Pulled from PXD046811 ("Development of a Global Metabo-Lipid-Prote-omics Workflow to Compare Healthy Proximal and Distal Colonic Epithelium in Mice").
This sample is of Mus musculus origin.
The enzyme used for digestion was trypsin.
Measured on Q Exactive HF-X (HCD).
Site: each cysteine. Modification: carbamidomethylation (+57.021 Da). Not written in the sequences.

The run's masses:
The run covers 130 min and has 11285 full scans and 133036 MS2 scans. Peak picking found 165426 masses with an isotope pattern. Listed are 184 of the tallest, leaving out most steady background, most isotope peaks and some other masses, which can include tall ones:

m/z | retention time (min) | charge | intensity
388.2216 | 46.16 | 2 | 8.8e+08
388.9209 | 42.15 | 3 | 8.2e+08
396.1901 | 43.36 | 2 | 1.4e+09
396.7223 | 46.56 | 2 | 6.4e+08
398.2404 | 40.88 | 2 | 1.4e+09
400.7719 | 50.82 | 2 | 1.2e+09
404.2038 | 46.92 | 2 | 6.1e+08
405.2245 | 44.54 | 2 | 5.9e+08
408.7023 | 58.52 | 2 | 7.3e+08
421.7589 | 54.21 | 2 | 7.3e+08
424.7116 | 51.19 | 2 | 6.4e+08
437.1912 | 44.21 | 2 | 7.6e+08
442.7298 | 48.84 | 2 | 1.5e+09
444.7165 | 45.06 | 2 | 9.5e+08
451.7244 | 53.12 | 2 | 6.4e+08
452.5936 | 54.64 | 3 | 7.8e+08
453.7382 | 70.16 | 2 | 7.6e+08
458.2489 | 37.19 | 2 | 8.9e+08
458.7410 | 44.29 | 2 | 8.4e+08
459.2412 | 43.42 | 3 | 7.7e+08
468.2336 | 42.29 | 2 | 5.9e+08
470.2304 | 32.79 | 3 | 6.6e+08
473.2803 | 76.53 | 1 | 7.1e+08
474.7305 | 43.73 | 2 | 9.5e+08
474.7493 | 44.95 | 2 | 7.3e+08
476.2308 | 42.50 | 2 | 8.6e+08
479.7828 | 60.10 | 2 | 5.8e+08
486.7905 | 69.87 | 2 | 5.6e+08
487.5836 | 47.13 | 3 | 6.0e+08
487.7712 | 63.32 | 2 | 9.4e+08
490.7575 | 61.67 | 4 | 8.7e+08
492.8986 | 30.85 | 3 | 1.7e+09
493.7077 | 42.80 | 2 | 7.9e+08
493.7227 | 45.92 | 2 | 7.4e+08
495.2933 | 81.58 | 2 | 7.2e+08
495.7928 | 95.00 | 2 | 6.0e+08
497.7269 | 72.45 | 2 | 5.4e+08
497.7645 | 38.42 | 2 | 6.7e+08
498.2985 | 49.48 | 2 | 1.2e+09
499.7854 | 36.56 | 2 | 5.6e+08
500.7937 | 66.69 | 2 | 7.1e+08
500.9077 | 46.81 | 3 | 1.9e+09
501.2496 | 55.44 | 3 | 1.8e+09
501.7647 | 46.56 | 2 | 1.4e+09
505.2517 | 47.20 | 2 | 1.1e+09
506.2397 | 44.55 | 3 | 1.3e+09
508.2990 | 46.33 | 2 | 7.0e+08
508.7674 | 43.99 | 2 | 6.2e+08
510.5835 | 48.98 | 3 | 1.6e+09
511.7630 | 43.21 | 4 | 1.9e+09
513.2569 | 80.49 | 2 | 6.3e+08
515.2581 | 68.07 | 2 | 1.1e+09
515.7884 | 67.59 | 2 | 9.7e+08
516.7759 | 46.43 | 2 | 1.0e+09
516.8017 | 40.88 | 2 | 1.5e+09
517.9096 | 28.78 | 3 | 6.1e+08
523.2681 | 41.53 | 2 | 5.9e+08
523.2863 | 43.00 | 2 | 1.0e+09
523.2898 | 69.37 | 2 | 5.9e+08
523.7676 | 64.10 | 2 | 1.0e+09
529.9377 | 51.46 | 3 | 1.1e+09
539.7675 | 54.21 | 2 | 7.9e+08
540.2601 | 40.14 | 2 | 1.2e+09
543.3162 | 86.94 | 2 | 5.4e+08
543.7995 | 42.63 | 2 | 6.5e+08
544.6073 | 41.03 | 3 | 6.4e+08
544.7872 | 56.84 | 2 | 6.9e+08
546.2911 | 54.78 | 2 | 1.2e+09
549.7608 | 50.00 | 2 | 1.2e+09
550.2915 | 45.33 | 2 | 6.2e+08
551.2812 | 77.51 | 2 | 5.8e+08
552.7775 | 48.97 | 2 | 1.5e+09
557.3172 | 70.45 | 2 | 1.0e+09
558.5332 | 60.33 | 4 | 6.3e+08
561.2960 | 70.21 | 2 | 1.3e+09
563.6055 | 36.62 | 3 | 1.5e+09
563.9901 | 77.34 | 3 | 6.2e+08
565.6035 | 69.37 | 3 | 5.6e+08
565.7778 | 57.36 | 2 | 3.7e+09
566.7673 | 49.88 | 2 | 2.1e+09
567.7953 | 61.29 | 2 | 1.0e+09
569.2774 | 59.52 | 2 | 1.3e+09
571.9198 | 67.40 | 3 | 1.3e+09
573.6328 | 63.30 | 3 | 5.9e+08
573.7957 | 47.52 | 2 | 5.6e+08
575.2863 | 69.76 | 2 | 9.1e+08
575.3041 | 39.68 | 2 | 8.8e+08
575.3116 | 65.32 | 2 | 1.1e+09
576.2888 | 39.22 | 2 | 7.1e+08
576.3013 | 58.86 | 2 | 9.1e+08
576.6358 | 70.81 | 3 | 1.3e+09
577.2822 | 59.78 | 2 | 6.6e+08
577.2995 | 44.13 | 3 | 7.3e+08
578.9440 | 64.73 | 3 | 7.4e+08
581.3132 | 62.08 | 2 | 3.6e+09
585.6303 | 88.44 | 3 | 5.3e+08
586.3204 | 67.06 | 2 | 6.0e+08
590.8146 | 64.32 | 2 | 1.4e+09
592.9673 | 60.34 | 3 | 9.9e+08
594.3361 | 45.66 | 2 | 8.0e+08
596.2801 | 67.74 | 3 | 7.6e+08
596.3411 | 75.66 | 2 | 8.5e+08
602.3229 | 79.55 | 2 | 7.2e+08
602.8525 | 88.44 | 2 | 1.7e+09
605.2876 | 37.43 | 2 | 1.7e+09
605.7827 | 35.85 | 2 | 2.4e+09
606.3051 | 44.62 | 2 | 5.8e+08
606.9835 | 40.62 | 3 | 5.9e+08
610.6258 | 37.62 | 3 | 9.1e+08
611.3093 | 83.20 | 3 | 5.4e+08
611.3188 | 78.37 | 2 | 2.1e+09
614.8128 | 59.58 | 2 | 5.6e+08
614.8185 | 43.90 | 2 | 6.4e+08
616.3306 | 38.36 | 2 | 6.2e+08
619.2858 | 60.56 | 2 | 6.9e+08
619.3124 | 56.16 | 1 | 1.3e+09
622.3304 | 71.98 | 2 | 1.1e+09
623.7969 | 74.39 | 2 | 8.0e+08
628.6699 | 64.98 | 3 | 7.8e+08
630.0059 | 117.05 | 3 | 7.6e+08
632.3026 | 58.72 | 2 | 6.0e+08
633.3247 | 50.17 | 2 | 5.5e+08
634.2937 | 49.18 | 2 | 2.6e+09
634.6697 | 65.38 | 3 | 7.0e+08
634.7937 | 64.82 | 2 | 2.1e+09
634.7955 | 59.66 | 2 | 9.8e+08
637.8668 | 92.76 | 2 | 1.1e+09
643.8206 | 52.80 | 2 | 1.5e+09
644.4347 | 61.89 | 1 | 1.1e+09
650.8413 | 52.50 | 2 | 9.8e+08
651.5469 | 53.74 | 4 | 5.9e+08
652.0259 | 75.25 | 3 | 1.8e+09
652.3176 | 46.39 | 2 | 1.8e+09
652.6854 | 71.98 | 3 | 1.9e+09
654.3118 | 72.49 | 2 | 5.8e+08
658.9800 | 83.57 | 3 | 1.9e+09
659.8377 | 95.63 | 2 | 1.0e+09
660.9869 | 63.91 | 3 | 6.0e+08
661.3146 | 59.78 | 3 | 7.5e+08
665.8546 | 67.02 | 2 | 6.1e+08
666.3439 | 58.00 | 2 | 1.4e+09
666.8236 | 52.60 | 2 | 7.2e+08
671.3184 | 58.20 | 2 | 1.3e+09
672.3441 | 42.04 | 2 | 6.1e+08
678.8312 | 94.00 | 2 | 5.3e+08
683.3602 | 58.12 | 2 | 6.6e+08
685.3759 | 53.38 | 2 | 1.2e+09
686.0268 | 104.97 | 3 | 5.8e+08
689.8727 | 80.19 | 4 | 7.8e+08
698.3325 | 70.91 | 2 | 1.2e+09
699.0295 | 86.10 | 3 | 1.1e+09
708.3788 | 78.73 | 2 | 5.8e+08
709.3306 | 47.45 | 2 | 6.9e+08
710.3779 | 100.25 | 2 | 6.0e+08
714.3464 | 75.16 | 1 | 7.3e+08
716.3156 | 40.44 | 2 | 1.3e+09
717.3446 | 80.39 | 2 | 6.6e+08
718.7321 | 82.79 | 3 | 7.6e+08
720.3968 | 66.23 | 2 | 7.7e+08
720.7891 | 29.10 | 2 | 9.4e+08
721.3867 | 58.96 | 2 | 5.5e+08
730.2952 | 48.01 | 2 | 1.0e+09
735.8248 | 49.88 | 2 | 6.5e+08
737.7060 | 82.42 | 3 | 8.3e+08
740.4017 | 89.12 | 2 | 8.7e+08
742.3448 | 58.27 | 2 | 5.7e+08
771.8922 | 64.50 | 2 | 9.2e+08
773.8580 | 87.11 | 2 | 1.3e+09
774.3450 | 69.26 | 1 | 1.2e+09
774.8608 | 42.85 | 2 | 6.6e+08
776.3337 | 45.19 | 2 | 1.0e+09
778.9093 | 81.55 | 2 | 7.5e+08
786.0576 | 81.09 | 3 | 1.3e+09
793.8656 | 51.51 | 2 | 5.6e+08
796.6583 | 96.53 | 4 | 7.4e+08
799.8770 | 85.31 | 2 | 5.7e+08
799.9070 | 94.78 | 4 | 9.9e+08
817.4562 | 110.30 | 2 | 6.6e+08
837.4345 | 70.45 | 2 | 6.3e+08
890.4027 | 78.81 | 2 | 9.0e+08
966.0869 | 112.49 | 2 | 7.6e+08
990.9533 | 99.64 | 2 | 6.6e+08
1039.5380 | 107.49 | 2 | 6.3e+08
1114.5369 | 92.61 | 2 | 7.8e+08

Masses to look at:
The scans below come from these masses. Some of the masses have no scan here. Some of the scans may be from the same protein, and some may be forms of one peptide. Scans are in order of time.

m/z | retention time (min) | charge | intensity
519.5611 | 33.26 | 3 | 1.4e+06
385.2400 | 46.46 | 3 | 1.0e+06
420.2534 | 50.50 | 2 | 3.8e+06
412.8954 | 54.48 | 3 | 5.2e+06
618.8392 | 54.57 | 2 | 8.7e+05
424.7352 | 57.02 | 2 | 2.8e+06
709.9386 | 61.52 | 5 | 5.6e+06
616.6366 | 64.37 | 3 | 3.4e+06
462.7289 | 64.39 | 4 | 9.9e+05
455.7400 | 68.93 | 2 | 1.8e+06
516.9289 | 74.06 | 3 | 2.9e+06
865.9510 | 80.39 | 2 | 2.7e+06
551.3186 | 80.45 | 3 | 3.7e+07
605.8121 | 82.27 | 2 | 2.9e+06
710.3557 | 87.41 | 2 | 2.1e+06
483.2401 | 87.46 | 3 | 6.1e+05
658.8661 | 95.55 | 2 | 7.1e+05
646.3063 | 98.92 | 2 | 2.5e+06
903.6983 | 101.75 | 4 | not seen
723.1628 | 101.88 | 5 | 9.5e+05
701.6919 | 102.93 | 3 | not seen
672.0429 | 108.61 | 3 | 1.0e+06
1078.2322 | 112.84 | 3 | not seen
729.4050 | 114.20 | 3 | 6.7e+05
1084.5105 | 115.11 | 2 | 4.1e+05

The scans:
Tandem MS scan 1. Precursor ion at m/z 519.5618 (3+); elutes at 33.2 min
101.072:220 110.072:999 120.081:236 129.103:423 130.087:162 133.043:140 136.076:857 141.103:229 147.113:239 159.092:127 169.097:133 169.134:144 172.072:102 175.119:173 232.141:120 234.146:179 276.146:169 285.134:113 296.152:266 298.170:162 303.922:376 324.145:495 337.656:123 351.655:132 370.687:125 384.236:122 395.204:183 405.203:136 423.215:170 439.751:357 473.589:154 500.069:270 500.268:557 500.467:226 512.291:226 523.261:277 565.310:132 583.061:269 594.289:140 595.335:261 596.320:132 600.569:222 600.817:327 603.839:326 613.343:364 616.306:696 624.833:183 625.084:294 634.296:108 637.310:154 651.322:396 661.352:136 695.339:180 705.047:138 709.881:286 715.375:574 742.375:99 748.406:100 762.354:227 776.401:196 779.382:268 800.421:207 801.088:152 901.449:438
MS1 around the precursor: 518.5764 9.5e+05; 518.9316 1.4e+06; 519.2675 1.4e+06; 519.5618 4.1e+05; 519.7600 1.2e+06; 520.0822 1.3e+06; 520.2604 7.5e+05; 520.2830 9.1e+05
What each peak is:
- 147.113: y(1) +K
- 234.146: y(2) +S
- 594.289: y(5) +SCI
- 695.339: y(6) +T
- 351.655: b(5)(2+)
- 129.103: y(1)-18
- 130.087: y(1)-17
- 133.043: a(1)
- 110.072: imm H
- 120.081: imm F
Best match: CKHEFCTSCISK 90%
Further peaks fit a co-eluting peptide: RINQTYQQQYGR [z=3] - y(1) 175.119, y(2) 232.141, b(3) 384.236, y(3) 395.204, b(4) 512.291, y(4) 523.261, b(5) 613.343, y(5) 651.322, b(6) 776.401, y(6) 779.382

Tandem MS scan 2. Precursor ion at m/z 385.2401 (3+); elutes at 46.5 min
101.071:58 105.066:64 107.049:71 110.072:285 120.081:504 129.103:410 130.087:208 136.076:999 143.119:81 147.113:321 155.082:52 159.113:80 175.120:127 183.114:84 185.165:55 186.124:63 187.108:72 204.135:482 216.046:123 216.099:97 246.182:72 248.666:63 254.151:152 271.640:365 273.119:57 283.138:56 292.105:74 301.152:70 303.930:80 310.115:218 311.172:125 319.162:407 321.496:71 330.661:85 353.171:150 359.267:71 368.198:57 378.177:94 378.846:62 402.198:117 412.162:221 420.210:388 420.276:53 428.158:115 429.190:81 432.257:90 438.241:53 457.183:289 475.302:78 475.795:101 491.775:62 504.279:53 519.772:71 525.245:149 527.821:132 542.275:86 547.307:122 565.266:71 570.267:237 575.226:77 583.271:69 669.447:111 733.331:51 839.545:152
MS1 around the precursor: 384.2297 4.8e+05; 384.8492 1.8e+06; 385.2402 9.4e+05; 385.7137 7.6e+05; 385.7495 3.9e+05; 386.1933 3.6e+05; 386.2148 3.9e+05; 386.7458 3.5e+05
What each peak is:
- 147.113: y(1) +K
- 246.182: y(2) +V
- 669.447: y(6)
- 839.545: y(8) +GL
- 420.276: y(8)(2+)
- 527.821: y(10)(2+) +SQ
- 187.108: b(2) +VS
- 129.103: y(1)-18
- 130.087: y(1)-17
- 475.795: y(9)-17(2+)
- 159.113: a(2)
- 101.071: imm Q
Best match: VSQGLGLRPVK 90%

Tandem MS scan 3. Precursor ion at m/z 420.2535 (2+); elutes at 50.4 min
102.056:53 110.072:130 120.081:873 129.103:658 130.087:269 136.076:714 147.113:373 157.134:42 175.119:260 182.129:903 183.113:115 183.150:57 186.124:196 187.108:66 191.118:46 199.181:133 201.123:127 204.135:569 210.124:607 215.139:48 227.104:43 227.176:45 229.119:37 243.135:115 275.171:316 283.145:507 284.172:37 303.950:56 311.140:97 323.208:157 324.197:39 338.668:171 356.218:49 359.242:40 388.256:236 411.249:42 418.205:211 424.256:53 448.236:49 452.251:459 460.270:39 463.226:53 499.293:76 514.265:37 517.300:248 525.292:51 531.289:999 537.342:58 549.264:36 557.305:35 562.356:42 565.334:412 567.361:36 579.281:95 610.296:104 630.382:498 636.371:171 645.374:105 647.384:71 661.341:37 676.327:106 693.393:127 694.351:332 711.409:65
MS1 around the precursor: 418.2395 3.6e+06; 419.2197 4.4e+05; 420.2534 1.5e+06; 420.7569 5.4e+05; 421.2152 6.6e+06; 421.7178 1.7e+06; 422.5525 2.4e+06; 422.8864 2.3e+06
What each peak is:
- 147.113: y(1) +K
- 275.171: y(2) +Q
- 388.256: y(3) +I
- 452.251: b(4)
- 565.334: b(5) +I
- 693.393: b(6) +Q
- 129.103: y(1)-18
- 130.087: y(1)-17
- 499.293: y(4)-17
- 183.113: a(2)
- 424.256: a(4)
- 537.342: a(5)
- 411.249: precursor-18(2+)
Best match: (-17.03)-QVLQIQK 95%

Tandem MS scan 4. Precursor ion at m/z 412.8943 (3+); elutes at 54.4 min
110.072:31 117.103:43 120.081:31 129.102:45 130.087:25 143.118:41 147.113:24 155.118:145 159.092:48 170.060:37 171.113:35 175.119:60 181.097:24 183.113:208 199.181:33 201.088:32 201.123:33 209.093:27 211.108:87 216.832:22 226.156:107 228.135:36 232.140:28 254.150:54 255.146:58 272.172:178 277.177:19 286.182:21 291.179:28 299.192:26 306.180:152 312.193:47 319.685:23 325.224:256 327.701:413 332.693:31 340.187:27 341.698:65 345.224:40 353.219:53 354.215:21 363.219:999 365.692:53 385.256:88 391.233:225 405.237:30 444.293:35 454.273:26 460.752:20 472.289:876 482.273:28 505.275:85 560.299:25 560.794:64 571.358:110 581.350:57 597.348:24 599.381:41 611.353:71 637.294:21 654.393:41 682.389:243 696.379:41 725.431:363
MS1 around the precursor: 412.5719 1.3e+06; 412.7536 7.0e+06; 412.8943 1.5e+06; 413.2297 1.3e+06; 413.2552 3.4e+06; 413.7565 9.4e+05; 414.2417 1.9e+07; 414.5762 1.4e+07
What each peak is:
- 175.119: y(1) +R
- 232.140: y(2) +G
- 345.224: y(3) +I
- 444.293: y(4) +V
- 581.350: y(5) +H
- 291.179: y(5)(2+)
- 696.379: y(6) +D
- 405.237: y(7)(2+) +I
- 505.275: y(9)(2+) +AE
- 228.135: b(2) +VQ
- 460.752: y(8)-18(2+)
- 560.299: y(10)-18(2+)
- 560.794: y(10)-17(2+)
- 211.108: b(2)-17
- 110.072: imm H
Best match: VQAEIDHVIGR 90%

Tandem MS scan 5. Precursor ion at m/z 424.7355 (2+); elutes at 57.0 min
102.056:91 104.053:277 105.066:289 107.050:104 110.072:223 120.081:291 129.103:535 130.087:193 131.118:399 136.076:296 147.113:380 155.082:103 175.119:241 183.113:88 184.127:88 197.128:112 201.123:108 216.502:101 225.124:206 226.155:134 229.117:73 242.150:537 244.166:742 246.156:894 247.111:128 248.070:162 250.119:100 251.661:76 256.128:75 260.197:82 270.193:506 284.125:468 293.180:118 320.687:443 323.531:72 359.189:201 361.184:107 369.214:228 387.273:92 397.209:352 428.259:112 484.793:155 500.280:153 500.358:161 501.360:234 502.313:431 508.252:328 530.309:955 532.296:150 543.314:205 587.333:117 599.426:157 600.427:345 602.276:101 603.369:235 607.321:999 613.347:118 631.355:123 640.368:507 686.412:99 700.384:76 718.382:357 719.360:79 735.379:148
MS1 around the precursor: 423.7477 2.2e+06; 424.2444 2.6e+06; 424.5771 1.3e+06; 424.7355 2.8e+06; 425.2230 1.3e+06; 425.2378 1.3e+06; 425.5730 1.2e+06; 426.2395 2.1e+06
What each peak is:
- 175.119: y(1) +R
- 246.156: y(2) +A
- 361.184: y(3) +D
- 508.252: y(4) +F
- 607.321: y(5) +V
- 735.379: y(6) +Q
- 242.150: b(2) +LQ
- 359.189: y(6)-18(2+)
- 225.124: b(2)-17
- 120.081: imm F
Best match: LQVFDAR 99%
Further peaks fit a co-eluting peptide: RIPYTPGEIPK [z=3] - y(1) 147.113, y(2) 244.166, b(2) 270.193, b(4) 530.309, y(5) 543.314, b(5) 631.355, y(6) 640.368

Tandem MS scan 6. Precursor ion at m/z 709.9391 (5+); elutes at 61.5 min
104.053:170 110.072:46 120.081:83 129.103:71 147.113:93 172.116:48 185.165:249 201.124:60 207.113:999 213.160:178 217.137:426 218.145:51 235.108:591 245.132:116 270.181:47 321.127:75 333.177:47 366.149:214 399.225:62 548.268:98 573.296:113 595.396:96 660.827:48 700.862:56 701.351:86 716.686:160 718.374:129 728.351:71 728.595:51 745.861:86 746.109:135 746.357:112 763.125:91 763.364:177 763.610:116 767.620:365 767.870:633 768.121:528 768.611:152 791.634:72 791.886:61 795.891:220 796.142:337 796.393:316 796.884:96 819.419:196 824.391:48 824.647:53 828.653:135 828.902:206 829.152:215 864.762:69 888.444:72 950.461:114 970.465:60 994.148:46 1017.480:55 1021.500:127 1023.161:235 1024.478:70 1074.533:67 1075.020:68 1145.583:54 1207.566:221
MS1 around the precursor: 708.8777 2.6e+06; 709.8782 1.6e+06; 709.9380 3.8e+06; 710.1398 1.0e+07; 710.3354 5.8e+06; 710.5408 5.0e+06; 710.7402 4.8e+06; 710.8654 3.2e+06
What each peak is:
- 147.113: y(1) +K
- 1074.533: y(17)(2+)
- 716.686: y(17)(3+)
- 864.762: y(21)(3+)
- 888.444: y(22)(3+) +A
- 970.465: y(24)(3+) +DM
- 994.148: y(25)(3+) +A
- 1023.161: y(26)(3+) +S
- 235.108: b(2) +SF
- 366.149: b(3) +M
- 129.103: y(1)-18
- 1017.480: y(16)-17(2+)
- 207.113: a(2)
- 104.053: imm M
- 110.072: imm H
- 120.081: imm F
Best match: SFMISADMAHAVHPNYSDKHEENHRPLFHK 90%

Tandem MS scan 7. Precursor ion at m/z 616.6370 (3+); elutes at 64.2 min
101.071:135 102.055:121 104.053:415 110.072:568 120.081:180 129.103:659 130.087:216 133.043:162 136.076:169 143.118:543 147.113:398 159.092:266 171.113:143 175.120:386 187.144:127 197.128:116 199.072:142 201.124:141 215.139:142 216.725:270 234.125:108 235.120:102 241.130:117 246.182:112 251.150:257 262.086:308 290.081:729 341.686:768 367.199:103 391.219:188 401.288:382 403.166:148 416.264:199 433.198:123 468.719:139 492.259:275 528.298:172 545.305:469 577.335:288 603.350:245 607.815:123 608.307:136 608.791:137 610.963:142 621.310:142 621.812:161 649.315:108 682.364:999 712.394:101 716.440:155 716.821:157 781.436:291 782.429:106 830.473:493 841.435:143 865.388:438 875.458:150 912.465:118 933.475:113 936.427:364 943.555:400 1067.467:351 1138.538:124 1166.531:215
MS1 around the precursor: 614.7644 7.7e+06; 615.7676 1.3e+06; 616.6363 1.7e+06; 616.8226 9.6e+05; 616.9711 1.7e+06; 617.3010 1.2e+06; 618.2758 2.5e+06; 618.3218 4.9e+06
What each peak is:
- 175.120: y(1) +R
- 416.264: y(3) +IQ
- 545.305: y(4) +E
- 682.364: y(5) +H
- 341.686: y(5)(2+)
- 781.436: y(6) +V
- 391.219: y(6)(2+)
- 912.465: y(7) +M
- 492.259: y(8)(2+) +A
- 649.315: b(5)
- 865.388: b(7) +TD
- 433.198: b(7)(2+)
- 936.427: b(8) +A
- 468.719: b(8)(2+)
- 1067.467: b(9) +M
- 1166.531: b(10) +V
- 716.821: b(12)(2+) +HE
- 241.130: b(2)-17
- 1138.538: a(10)
- 610.963: precursor-17(3+)
- 101.071: imm Q
- 102.055: imm E
- 104.053: imm M
- 110.072: imm H
- 136.076: imm Y
Best match: TRMPYTDAMVHEIQR 99%

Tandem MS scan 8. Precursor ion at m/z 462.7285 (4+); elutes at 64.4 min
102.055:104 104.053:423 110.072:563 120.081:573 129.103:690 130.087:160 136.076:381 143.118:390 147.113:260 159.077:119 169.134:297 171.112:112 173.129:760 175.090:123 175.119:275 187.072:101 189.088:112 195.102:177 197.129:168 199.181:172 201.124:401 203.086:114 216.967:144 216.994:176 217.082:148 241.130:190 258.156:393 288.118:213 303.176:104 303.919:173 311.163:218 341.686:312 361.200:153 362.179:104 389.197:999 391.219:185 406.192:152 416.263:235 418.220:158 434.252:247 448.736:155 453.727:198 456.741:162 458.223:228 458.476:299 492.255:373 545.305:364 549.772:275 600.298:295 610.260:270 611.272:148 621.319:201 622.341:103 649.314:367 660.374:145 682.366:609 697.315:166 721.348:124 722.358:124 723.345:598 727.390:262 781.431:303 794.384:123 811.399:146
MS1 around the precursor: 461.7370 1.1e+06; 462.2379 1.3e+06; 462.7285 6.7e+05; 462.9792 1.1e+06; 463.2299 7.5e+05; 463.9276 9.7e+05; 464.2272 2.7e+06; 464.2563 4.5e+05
Same neutral mass as scan 7, at another charge and at about the same time. Recurring here: that scan's y(1), y(3), y(4), y(5), y(5)(2+), y(6), y(6)(2+) and y(8)(2+).
What each peak is:
- 175.119: y(1) +R
- 303.176: y(2) +Q
- 416.263: y(3) +I
- 545.305: y(4) +E
- 682.366: y(5) +H
- 341.686: y(5)(2+)
- 781.431: y(6) +V
- 391.219: y(6)(2+)
- 456.741: y(7)(2+) +M
- 492.255: y(8)(2+) +A
- 549.772: y(9)(2+) +D
- 600.298: y(10)(2+) +T
- 258.156: b(2) +TR
- 389.197: b(3) +M
- 195.102: b(3)(2+)
- 649.314: b(5) +PY
- 721.348: y(12)-18(2+)
- 241.130: b(2)-17
- 361.200: a(3)
- 621.319: a(5)
- 458.223: precursor-18(4+)
- 458.476: precursor-17(4+)
- 159.077: int(DA-28)
- 175.090: int(AM-28)
- 187.072: int(DA)
- 189.088: int(TD-28)
- 203.086: int(AM)
- 217.082: int(TD)
- 288.118: int(TDA)
- 102.055: imm E
- 104.053: imm M
- 110.072: imm H
- 136.076: imm Y
Best match: TRMPYTDAMVHEIQR 99%

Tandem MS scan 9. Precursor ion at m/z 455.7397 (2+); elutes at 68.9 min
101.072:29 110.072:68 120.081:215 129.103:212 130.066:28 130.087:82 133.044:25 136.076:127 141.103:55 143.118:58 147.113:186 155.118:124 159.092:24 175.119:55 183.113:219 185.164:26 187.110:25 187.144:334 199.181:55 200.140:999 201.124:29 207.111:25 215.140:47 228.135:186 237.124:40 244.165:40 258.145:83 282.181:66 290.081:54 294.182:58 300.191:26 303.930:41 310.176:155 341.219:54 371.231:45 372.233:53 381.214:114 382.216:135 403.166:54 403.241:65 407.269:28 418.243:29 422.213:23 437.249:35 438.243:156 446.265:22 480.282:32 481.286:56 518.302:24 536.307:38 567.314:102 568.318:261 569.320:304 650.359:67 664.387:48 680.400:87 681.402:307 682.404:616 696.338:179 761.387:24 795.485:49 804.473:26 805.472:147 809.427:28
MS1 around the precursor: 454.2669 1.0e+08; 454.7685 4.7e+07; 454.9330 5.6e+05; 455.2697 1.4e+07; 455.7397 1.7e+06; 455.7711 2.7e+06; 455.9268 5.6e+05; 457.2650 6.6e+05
What each peak is:
- 147.113: y(1) +K
- 294.182: y(2) +F
- 407.269: y(3) +I
- 536.307: y(4) +E
- 696.338: y(5) +C
- 809.427: y(6) +L
- 215.140: b(2) +TL
- 129.103: y(1)-18
- 130.087: y(1)-17
- 518.302: y(4)-18
- 187.144: a(2)
- 120.081: imm F
- 133.044: imm C(cam)
Best match: TLCEIFK 99%

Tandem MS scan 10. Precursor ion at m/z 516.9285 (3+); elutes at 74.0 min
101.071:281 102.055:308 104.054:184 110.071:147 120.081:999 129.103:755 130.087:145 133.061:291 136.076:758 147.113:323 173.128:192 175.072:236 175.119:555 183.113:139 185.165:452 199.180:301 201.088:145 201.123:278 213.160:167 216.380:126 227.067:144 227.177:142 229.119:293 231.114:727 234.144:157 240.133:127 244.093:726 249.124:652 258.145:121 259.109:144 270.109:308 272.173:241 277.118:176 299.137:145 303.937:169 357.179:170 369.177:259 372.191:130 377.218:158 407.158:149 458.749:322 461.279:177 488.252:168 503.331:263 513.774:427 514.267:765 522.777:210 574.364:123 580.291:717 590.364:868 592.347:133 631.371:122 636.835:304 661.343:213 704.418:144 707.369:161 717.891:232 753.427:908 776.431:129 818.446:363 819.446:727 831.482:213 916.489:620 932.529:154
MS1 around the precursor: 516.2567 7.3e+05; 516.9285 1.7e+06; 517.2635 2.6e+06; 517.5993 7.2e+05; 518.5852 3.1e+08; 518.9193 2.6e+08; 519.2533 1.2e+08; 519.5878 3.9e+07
What each peak is:
- 175.119: y(1) +R
- 503.331: y(4) +SIK
- 590.364: y(5) +S
- 753.427: y(6) +Y
- 377.218: y(6)(2+)
- 916.489: y(7) +Y
- 458.749: y(7)(2+)
- 522.777: y(8)(2+) +Q
- 580.291: y(9)(2+) +D
- 636.835: y(10)(2+) +L
- 277.118: b(2) +EF
- 513.774: y(8)-18(2+)
- 514.267: y(8)-17(2+)
- 259.109: b(2)-18
- 372.191: b(3)-18
- 102.055: a(1)
- 249.124: a(2)
- 173.128: int(SI-28)
- 175.072: int(SS)
- 183.113: int(SI-18)
- 201.123: int(SI)
- 229.119: int(LD)
- 244.093: int(DQ)
- 357.179: int(LDQ)
- 407.158: int(DQY)
- 101.071: imm Q
- 120.081: imm F
- 136.076: imm Y
Best match: EFLDQYYSSIKR 99%

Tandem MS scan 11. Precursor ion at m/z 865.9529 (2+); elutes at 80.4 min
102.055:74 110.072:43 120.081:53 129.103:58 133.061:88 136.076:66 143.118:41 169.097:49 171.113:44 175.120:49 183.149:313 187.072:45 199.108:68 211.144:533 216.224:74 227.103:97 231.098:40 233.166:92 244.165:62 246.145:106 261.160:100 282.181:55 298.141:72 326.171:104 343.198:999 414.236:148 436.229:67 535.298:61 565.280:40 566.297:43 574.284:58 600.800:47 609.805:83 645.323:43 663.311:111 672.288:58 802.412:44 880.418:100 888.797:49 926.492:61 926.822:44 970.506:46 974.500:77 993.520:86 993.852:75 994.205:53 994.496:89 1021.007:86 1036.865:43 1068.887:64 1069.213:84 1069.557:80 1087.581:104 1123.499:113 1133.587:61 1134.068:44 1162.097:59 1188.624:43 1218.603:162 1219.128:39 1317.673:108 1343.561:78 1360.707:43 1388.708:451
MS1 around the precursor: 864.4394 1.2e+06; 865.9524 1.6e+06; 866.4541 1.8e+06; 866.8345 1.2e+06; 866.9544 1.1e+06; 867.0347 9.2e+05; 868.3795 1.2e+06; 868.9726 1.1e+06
What each peak is: none made
Best match: unassigned

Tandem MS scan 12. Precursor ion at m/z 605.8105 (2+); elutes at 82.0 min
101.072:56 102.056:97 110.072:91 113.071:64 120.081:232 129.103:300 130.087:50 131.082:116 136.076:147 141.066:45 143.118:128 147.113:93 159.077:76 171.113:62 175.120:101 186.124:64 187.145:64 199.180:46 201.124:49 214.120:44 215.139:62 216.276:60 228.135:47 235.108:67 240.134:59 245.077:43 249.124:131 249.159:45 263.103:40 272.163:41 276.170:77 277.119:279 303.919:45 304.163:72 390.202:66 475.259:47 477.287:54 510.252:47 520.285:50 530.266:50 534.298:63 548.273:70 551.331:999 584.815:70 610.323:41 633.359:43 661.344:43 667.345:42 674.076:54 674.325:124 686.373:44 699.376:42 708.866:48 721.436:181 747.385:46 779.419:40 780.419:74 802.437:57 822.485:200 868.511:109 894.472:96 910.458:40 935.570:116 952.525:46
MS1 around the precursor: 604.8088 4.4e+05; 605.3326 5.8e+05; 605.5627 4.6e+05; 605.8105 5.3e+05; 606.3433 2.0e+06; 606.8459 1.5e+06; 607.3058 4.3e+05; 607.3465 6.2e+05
What each peak is:
- 147.113: y(1) +K
- 129.103: y(1)-18
- 130.087: y(1)-17
- 201.124: y(2)-17
- 240.134: b(3)-18
Best match: VSASLM(+15.99)GTVMAK 30%; or VSASLMGTVM(+15.99)AK 15%
The peaks do not settle the modification site.

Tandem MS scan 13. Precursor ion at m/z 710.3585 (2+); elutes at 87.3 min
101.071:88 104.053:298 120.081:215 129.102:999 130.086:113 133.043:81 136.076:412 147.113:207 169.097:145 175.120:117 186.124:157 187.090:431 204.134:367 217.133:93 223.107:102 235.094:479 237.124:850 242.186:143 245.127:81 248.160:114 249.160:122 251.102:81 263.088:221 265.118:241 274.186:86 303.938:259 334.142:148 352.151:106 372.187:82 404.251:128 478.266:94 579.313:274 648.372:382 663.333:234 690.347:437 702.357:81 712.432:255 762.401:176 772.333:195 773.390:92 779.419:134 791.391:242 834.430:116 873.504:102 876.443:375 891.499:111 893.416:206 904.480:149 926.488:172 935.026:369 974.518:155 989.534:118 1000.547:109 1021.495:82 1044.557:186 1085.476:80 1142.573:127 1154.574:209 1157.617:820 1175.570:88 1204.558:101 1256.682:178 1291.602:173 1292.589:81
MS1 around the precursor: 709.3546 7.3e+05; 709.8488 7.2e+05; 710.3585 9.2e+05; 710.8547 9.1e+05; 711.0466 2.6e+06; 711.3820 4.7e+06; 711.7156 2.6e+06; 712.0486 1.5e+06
What each peak is:
- 147.113: y(1) +K
- 204.134: y(2) +G
- 404.251: y(4) +SI
- 648.372: y(6) +PF
- 779.419: y(7) +M
- 926.488: y(8) +F
- 1291.602: y(11) +SDY
- 772.333: b(6)
- 129.102: y(1)-18
- 130.086: y(1)-17
- 186.124: y(2)-18
- 1085.476: b(9)-18
- 104.053: imm M
- 120.081: imm F
- 136.076: imm Y
Best match: KSDYFMPFSIGK 90%

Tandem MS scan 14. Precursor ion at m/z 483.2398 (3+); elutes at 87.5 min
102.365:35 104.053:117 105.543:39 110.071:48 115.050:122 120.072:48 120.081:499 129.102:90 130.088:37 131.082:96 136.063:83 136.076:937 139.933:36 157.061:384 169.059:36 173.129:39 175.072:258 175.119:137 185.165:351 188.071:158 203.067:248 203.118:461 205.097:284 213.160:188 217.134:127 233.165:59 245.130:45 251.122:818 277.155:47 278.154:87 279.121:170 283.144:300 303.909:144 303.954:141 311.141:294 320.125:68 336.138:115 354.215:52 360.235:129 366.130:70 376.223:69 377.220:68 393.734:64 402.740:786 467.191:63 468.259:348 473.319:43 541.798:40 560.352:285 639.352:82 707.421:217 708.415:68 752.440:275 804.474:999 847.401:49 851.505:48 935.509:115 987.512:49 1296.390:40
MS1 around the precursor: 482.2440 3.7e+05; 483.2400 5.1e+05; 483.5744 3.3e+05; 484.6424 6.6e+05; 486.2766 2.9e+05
What each peak is:
- 175.119: y(1) +R
- 360.235: y(3) +GK
- 473.319: y(4) +I
- 560.352: y(5) +S
- 707.421: y(6) +F
- 354.215: y(6)(2+)
- 804.474: y(7) +P
- 402.740: y(7)(2+)
- 935.509: y(8) +M
- 468.259: y(8)(2+)
- 541.798: y(9)(2+) +F
- 203.067: b(2) +SD
- 366.130: b(3) +Y
- 393.734: y(7)-18(2+)
- 175.072: a(2)
- 217.134: int(PF-28)
- 245.130: int(PF)
- 283.144: int(YF-28)
- 311.141: int(YF)
- 104.053: imm M
- 120.081: imm F
- 136.076: imm Y
Best match: SDYFMPFSIGKR 99%

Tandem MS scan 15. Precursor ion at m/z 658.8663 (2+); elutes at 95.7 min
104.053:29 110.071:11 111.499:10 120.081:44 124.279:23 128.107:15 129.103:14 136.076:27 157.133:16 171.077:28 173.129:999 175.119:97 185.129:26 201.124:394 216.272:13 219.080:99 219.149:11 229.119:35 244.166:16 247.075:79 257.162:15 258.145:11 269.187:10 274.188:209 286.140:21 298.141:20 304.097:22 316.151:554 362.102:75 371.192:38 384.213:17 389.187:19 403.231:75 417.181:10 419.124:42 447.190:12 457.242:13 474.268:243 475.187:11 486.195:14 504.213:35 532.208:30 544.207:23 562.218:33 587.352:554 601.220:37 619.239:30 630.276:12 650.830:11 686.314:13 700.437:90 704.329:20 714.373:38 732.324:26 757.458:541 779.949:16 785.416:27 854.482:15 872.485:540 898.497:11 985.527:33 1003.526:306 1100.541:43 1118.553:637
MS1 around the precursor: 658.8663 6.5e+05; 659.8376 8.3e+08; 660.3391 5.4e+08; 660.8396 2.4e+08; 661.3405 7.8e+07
What each peak is:
- 175.119: y(1) +R
- 274.188: y(2) +V
- 403.231: y(3) +E
- 714.373: y(6) +PDV
- 785.416: y(7) +A
- 898.497: y(8) +L
- 985.527: y(9) +S
- 185.129: b(2) +AL
- 257.162: y(2)-17
- 157.133: a(2)
- 120.081: imm F
Best match: ALFSLAPDVEVR 90%
Further peaks fit a co-eluting peptide: SLDMDGIIAEVR [z=2] - b(2) 201.124, b(3) 316.151, b(4) 447.190, y(4) 474.268, b(5) 562.218, y(5) 587.352, b(6) 619.239, y(6) 700.437, b(7) 732.324, y(7) 757.458, y(8) 872.485, y(9) 1003.526, y(10) 1118.553

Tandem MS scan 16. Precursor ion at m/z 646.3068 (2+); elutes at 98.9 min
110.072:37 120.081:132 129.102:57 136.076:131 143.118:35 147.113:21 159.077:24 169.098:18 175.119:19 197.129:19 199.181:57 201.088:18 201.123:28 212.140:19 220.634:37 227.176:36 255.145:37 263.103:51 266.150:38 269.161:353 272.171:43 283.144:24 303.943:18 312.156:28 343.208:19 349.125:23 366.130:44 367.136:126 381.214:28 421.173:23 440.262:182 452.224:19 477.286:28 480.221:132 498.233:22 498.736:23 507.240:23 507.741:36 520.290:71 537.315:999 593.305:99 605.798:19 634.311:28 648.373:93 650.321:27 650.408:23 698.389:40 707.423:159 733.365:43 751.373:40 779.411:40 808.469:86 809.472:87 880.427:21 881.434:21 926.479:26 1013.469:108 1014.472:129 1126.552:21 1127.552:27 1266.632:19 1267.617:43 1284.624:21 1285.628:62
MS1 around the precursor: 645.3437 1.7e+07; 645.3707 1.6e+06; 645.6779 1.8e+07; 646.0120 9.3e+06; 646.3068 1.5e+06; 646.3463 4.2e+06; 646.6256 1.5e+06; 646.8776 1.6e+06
Against scan 13, the neutral mass is about 128.10 Da lighter. Recurring here: scan 13's y(1), y(6), y(7) and y(8).
What each peak is:
- 147.113: y(1) +K
- 648.373: y(6)
- 779.411: y(7) +M
- 926.479: y(8) +F
- 366.130: b(3) +SDY
- 129.102: y(1)-18
- 120.081: imm F
- 136.076: imm Y
Best match: SDYFMPFSIGK 90%
Further peaks fit a co-eluting peptide: DNHLLGTFDLTGIPPAPR [z=3] - y(1) 175.119, y(2) 272.171, y(3) 343.208, b(3) 367.136, y(4) 440.262, b(4) 480.221, y(5) 537.315, b(5) 593.305, y(7) 707.423, b(7) 751.373, y(8) 808.469, b(9) 1013.469, b(10) 1126.552, b(12) 1284.624

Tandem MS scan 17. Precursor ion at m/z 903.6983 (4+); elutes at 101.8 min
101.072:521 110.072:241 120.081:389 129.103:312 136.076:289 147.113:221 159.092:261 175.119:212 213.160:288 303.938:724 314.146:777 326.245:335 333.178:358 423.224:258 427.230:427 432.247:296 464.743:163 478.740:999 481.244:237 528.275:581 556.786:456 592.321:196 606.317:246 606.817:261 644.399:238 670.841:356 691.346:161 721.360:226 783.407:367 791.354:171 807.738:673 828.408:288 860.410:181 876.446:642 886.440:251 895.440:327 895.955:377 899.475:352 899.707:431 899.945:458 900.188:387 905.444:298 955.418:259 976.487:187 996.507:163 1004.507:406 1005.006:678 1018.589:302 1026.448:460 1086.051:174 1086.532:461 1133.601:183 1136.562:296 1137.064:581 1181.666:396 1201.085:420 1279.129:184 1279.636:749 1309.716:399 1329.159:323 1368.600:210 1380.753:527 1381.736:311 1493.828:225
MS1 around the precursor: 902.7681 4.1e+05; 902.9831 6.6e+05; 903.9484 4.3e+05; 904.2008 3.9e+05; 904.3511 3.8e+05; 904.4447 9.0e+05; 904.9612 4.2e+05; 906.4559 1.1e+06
What each peak is:
- 175.119: y(1) +R
- 1004.507: y(18)(2+)
- 1086.051: y(19)(2+) +Y
- 1136.562: y(20)(2+) +T
- 1201.085: y(21)(2+) +E
- 1279.129: y(23)(2+) +GV
- 691.346: b(6)
- 828.408: b(7) +H
- 478.740: b(8)(2+) +Q
- 528.275: b(9)(2+) +V
- 556.786: b(10)(2+) +G
- 606.317: b(11)(2+) +V
- 670.841: b(12)(2+) +E
- 721.360: b(13)(2+) +T
- 481.244: b(13)(3+)
- 101.072: imm Q
- 110.072: imm H
- 120.081: imm F
- 136.076: imm Y
- 159.092: imm W
- 606.817: b(11)(2+) isotope
- 1005.006: y(18)(2+) isotope
- 1137.064: y(20)(2+) isotope
Best match: RSQVGYHQVGVETYGGGIWSTWFDRDLTLAGR 90%

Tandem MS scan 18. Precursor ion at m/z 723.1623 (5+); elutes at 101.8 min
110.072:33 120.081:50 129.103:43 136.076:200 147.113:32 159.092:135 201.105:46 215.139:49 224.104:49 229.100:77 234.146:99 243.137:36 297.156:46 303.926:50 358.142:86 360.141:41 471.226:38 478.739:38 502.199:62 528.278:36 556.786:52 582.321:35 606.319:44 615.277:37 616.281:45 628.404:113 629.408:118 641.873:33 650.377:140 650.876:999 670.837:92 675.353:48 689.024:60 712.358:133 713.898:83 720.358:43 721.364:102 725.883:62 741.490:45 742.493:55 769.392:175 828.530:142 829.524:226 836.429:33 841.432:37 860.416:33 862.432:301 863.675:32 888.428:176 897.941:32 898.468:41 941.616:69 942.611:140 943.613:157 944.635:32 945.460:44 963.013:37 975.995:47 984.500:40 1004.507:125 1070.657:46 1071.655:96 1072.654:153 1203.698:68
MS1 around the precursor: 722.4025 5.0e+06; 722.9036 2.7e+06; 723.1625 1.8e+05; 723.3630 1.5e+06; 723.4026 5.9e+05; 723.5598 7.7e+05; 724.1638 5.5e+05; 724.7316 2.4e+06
Same neutral mass as scan 17, in a different charge state and at about the same time. Recurring here: scan 17's b(8)(2+), b(9)(2+), b(10)(2+), b(11)(2+), b(12)(2+), b(13)(2+) and y(18)(2+).
What each peak is:
- 675.353: y(11)(2+)
- 725.883: y(12)(2+) +T
- 769.392: y(13)(2+) +S
- 862.432: y(14)(2+) +W
- 975.995: y(17)(2+) +GGI
- 1004.507: y(18)(2+) +G
- 478.739: b(8)(2+)
- 528.278: b(9)(2+) +V
- 556.786: b(10)(2+) +G
- 606.319: b(11)(2+) +V
- 670.837: b(12)(2+) +E
- 721.364: b(13)(2+) +T
- 888.428: b(17)(2+)
- 712.358: b(13)-18(2+)
- 110.072: imm H
- 120.081: imm F
- 136.076: imm Y
- 159.092: imm W
Best match: RSQVGYHQVGVETYGGGIWSTWFDRDLTLAGR 90%
Further peaks fit a co-eluting peptide: GSPMEISLPIALSK [z=2] - y(1) 147.113, y(2) 234.146, b(5) 502.199, b(6) 615.277, y(6) 628.404, y(7) 741.490

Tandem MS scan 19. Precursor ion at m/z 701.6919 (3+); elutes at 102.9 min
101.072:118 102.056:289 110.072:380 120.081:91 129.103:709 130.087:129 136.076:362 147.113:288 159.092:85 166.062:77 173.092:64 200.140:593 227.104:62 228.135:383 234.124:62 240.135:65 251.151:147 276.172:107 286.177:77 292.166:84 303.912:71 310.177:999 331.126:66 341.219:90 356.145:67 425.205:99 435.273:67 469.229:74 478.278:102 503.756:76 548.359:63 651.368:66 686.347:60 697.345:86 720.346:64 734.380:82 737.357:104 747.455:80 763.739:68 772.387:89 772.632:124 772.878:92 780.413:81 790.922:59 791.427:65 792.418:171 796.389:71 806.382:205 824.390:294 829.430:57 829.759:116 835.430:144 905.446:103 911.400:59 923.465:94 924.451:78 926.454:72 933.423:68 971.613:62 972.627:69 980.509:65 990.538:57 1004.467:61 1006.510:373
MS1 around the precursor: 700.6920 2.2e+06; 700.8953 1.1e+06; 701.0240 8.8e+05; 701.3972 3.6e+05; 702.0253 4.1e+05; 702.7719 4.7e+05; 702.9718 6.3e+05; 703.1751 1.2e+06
What each peak is:
- 435.273: y(3) +LFR
- 548.359: y(4) +I
- 747.455: y(6) +AQ
- 990.538: y(8) +NE
- 276.172: b(2) +KF
- 905.446: y(15)-18(2+)
- 101.072: imm Q
- 102.056: imm E
- 120.081: imm F
- 136.076: imm Y
Best match: KFVDVMTEYNEAQILFR 90%

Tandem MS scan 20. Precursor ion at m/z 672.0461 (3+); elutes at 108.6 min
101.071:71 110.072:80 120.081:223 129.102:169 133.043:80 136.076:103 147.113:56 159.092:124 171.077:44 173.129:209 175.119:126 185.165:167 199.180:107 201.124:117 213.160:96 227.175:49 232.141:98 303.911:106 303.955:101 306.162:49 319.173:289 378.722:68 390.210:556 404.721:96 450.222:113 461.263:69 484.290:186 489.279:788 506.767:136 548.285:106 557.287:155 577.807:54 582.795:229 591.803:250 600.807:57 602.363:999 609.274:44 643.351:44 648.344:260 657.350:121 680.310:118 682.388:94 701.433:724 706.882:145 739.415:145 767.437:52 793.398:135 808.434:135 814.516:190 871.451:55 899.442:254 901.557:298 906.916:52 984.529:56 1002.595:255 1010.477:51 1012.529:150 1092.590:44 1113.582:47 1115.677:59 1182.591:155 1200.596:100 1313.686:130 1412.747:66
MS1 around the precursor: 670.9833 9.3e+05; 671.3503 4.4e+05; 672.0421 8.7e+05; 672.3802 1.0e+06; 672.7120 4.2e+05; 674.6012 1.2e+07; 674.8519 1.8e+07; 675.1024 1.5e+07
What each peak is:
- 175.119: y(1) +R
- 232.141: y(2) +G
- 319.173: y(3) +S
- 390.210: y(4) +A
- 489.279: y(5) +V
- 602.363: y(6) +L
- 701.433: y(7) +V
- 814.516: y(8) +L
- 901.557: y(9) +S
- 1002.595: y(10) +T
- 1115.677: y(11) +L
- 484.290: b(4)
- 682.388: b(6) +PT
- 739.415: b(7) +G
- 899.442: b(8) +C
- 450.222: b(8)(2+)
- 1012.529: b(9) +L
- 506.767: b(9)(2+)
- 1113.582: b(10) +T
- 557.287: b(10)(2+)
- 1200.596: b(11) +S
- 600.807: b(11)(2+)
- 1313.686: b(12) +L
- 657.350: b(12)(2+)
- 1412.747: b(13) +V
- 706.882: b(13)(2+)
- 548.285: b(10)-18(2+)
- 1182.591: b(11)-18
- 591.803: b(11)-18(2+)
- 648.344: b(12)-18(2+)
- 871.451: a(8)
- 984.529: a(9)
- 173.129: int(SL-28)
- 185.165: int(LV-28)
- 201.124: int(SL)
- 213.160: int(LV)
- 133.043: imm C(cam)
Best match: VRLDPTGCLTSLVLVASGR 99%

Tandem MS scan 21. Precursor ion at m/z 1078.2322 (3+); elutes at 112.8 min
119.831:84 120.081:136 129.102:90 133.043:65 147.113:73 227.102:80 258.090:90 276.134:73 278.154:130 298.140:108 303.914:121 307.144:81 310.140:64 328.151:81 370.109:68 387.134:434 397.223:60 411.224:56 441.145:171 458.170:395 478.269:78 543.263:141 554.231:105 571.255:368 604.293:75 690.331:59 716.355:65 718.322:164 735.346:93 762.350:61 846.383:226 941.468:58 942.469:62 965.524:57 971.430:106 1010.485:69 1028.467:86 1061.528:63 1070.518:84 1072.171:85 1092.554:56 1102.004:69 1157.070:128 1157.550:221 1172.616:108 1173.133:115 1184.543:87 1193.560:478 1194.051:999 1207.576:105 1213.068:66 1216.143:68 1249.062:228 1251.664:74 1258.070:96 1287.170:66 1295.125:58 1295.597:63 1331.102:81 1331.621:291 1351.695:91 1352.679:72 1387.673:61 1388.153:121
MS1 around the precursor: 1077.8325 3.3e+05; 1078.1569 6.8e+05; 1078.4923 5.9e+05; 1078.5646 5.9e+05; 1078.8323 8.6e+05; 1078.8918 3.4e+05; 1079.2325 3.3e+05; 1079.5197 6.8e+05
What each peak is:
- 147.113: y(1) +K
- 307.144: y(2) +C
- 1172.616: y(20)(2+)
- 1216.143: y(21)(2+) +S
- 1251.664: y(22)(2+) +A
- 1287.170: y(23)(2+) +A
- 1351.695: y(24)(2+) +E
- 129.102: y(1)-18
- 735.346: y(6)-17
- 120.081: imm F
- 133.043: imm C(cam)
Best match: TTSQLEAASPLAKPLPMEQFQVIQGFICK 90%

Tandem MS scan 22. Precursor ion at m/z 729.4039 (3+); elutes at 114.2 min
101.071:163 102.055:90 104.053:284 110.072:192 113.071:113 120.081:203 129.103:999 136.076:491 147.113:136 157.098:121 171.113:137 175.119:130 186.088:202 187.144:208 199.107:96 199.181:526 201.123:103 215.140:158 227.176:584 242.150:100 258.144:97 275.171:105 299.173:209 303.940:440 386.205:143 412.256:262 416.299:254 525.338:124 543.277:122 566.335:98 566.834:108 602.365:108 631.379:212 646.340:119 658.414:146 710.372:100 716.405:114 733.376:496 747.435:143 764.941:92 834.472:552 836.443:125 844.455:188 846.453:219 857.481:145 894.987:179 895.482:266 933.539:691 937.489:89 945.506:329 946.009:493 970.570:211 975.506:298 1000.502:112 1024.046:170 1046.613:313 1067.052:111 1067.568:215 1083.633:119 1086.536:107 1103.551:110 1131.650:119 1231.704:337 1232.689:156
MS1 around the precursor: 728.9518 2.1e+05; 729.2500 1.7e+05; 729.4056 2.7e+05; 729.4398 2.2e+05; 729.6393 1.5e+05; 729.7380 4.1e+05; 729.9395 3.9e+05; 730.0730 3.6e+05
What each peak is:
- 147.113: y(1) +K
- 275.171: y(2) +Q
- 646.340: y(5) +EIE
- 733.376: y(6) +S
- 846.453: y(7) +I
- 975.506: y(8) +E
- 1103.551: y(9) +Q
- 631.379: b(5)
- 857.481: b(7) +PE
- 970.570: b(8) +L
- 1083.633: b(9) +L
- 129.103: y(1)-18
- 258.144: y(2)-17
- 386.205: y(3)-18
- 1086.536: y(9)-17
- 543.277: y(9)-18(2+)
- 710.372: int(PELLQE)
- 101.071: imm Q
- 102.055: imm E
- 120.081: imm F
Best match: FKLLEPELLQEISEIEQK 99%
Further peaks fit a co-eluting peptide: LIGQIVSSITASLR [z=2] - y(1) 175.119, b(2) 227.176, b(4) 412.256, b(5) 525.338, y(7) 747.435, y(8) 834.472, y(9) 933.539, y(10) 1046.613, y(12) 1231.704

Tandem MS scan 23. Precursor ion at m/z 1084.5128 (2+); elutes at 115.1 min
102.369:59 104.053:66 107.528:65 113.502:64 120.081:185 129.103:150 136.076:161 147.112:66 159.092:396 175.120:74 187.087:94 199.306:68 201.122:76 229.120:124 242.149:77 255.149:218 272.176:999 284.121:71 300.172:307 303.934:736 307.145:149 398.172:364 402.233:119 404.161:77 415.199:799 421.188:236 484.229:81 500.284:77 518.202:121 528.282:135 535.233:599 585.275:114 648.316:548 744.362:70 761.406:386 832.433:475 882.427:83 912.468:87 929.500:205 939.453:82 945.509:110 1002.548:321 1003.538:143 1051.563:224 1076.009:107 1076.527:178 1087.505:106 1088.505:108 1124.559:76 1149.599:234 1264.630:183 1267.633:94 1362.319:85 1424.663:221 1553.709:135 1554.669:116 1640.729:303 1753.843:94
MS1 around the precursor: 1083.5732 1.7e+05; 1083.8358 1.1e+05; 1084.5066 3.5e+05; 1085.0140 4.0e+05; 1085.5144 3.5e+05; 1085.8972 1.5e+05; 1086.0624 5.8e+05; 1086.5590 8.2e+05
What each peak is:
- 147.112: y(1) +K
- 307.145: y(2) +C
- 421.188: y(3) +N
- 535.233: y(4) +N
- 648.316: y(5) +L
- 761.406: y(6) +L
- 832.433: y(7) +A
- 945.509: y(8) +L
- 1002.548: y(9) +G
- 1149.599: y(10) +F
- 1264.630: y(11) +D
- 1424.663: y(12) +C
- 1553.709: y(13) +E
- 1640.729: y(14) +S
- 1753.843: y(15) +L
- 300.172: b(2) +WI
- 415.199: b(3) +D
- 528.282: b(4) +L
- 744.362: b(6) +SE
- 129.103: y(1)-18
- 404.161: y(3)-17
- 518.202: y(4)-17
- 272.176: a(2)
- 500.284: a(4)
- 1076.009: precursor-17(2+)
- 201.122: int(LS)
- 229.120: int(ID)
- 242.149: int(GLA)
- 120.081: imm F
- 159.092: imm W
Best match: WIDLSECDFGLALLNNCK 99%

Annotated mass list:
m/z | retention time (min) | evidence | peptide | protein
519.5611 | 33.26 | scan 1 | CKHEFCTSCISK | Dtx3l
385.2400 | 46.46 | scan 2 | VSQGLGLRPVK | Dtx3l
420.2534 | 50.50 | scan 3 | (-17.03)-QVLQIQK | Gtpbp8
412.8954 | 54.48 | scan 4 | VQAEIDHVIGR | Cyp2c55
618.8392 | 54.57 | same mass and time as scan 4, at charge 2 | VQAEIDHVIGR | Cyp2c55
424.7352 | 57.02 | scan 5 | LQVFDAR | Nos1 (or a close relative)
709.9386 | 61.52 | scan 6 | SFMISADMAHAVHPNYSDKHEENHRPLFHK | Dnpep
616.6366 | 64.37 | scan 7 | TRMPYTDAMVHEIQR | Cyp2c55
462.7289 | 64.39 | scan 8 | TRMPYTDAMVHEIQR | Cyp2c55
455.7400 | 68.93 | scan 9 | TLCEIFK | Nos1
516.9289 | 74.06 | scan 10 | EFLDQYYSSIKR | Nos1
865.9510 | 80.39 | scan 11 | unknown | -
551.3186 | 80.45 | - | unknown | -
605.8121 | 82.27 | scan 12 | VSASLM(+15.99)GTVMAK (only a guess) | a variant or close relative of Nos1, if the peptide is right
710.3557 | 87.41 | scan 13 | KSDYFMPFSIGK | Cyp2c55
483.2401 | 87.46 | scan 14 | SDYFMPFSIGKR | Cyp2c55
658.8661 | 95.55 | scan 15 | ALFSLAPDVEVR | Gtpbp8
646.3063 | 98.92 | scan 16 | SDYFMPFSIGK | Cyp2c55
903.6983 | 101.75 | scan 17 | RSQVGYHQVGVETYGGGIWSTWFDRDLTLAGR | Dnpep
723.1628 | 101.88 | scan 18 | RSQVGYHQVGVETYGGGIWSTWFDRDLTLAGR | Dnpep
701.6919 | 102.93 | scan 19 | KFVDVMTEYNEAQILFR | Stx2
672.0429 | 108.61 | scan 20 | VRLDPTGCLTSLVLVASGR | Man2c1
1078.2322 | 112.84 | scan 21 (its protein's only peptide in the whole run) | TTSQLEAASPLAKPLPMEQFQVIQGFICK | Pald1 (rests on one peptide)
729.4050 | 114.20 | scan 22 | FKLLEPELLQEISEIEQK | Dtx3l
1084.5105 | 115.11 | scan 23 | WIDLSECDFGLALLNNCK | Man2c1

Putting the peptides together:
- Scans 1, 2 and 22: 3 peptides of E3 ubiquitin-protein ligase DTX3L (Dtx3l, Q3UIR3). These scans cover residues 362-372, 389-406 and 585-596 of its 748 residues.
- Scans 3 and 15: 2 peptides of GTP-binding protein 8 (Gtpbp8, Q9CY28). These scans cover residues 130-141 and 240-246 of its 285 residues.
- Scans 4, 7, 8, 13, 14 and 16: 5 peptides of Cytochrome P450 2C55 (Cyp2c55, Q9D816). These scans cover residues 323-333, 343-357 and 421-433 of its 490 residues.
- Scans 5, 9 and 10: 3 peptides of Nitric oxide synthase 1 (Nos1, Q9Z0J4). These scans cover residues 360-371, 424-430 and 772-778 of its 1429 residues. 1 of the peptides could also come from a close relative. Scan 12 may belong here too.
- Scans 6, 17 and 18: 2 peptides of Aspartyl aminopeptidase (Dnpep, Q9Z2W0). These scans cover residues 106-137 and 338-367 of its 473 residues.
- Scans 20 and 23: 2 peptides of Alpha-mannosidase 2C1 (Man2c1, Q91W89). These scans cover residues 695-713 and 854-871 of its 1039 residues.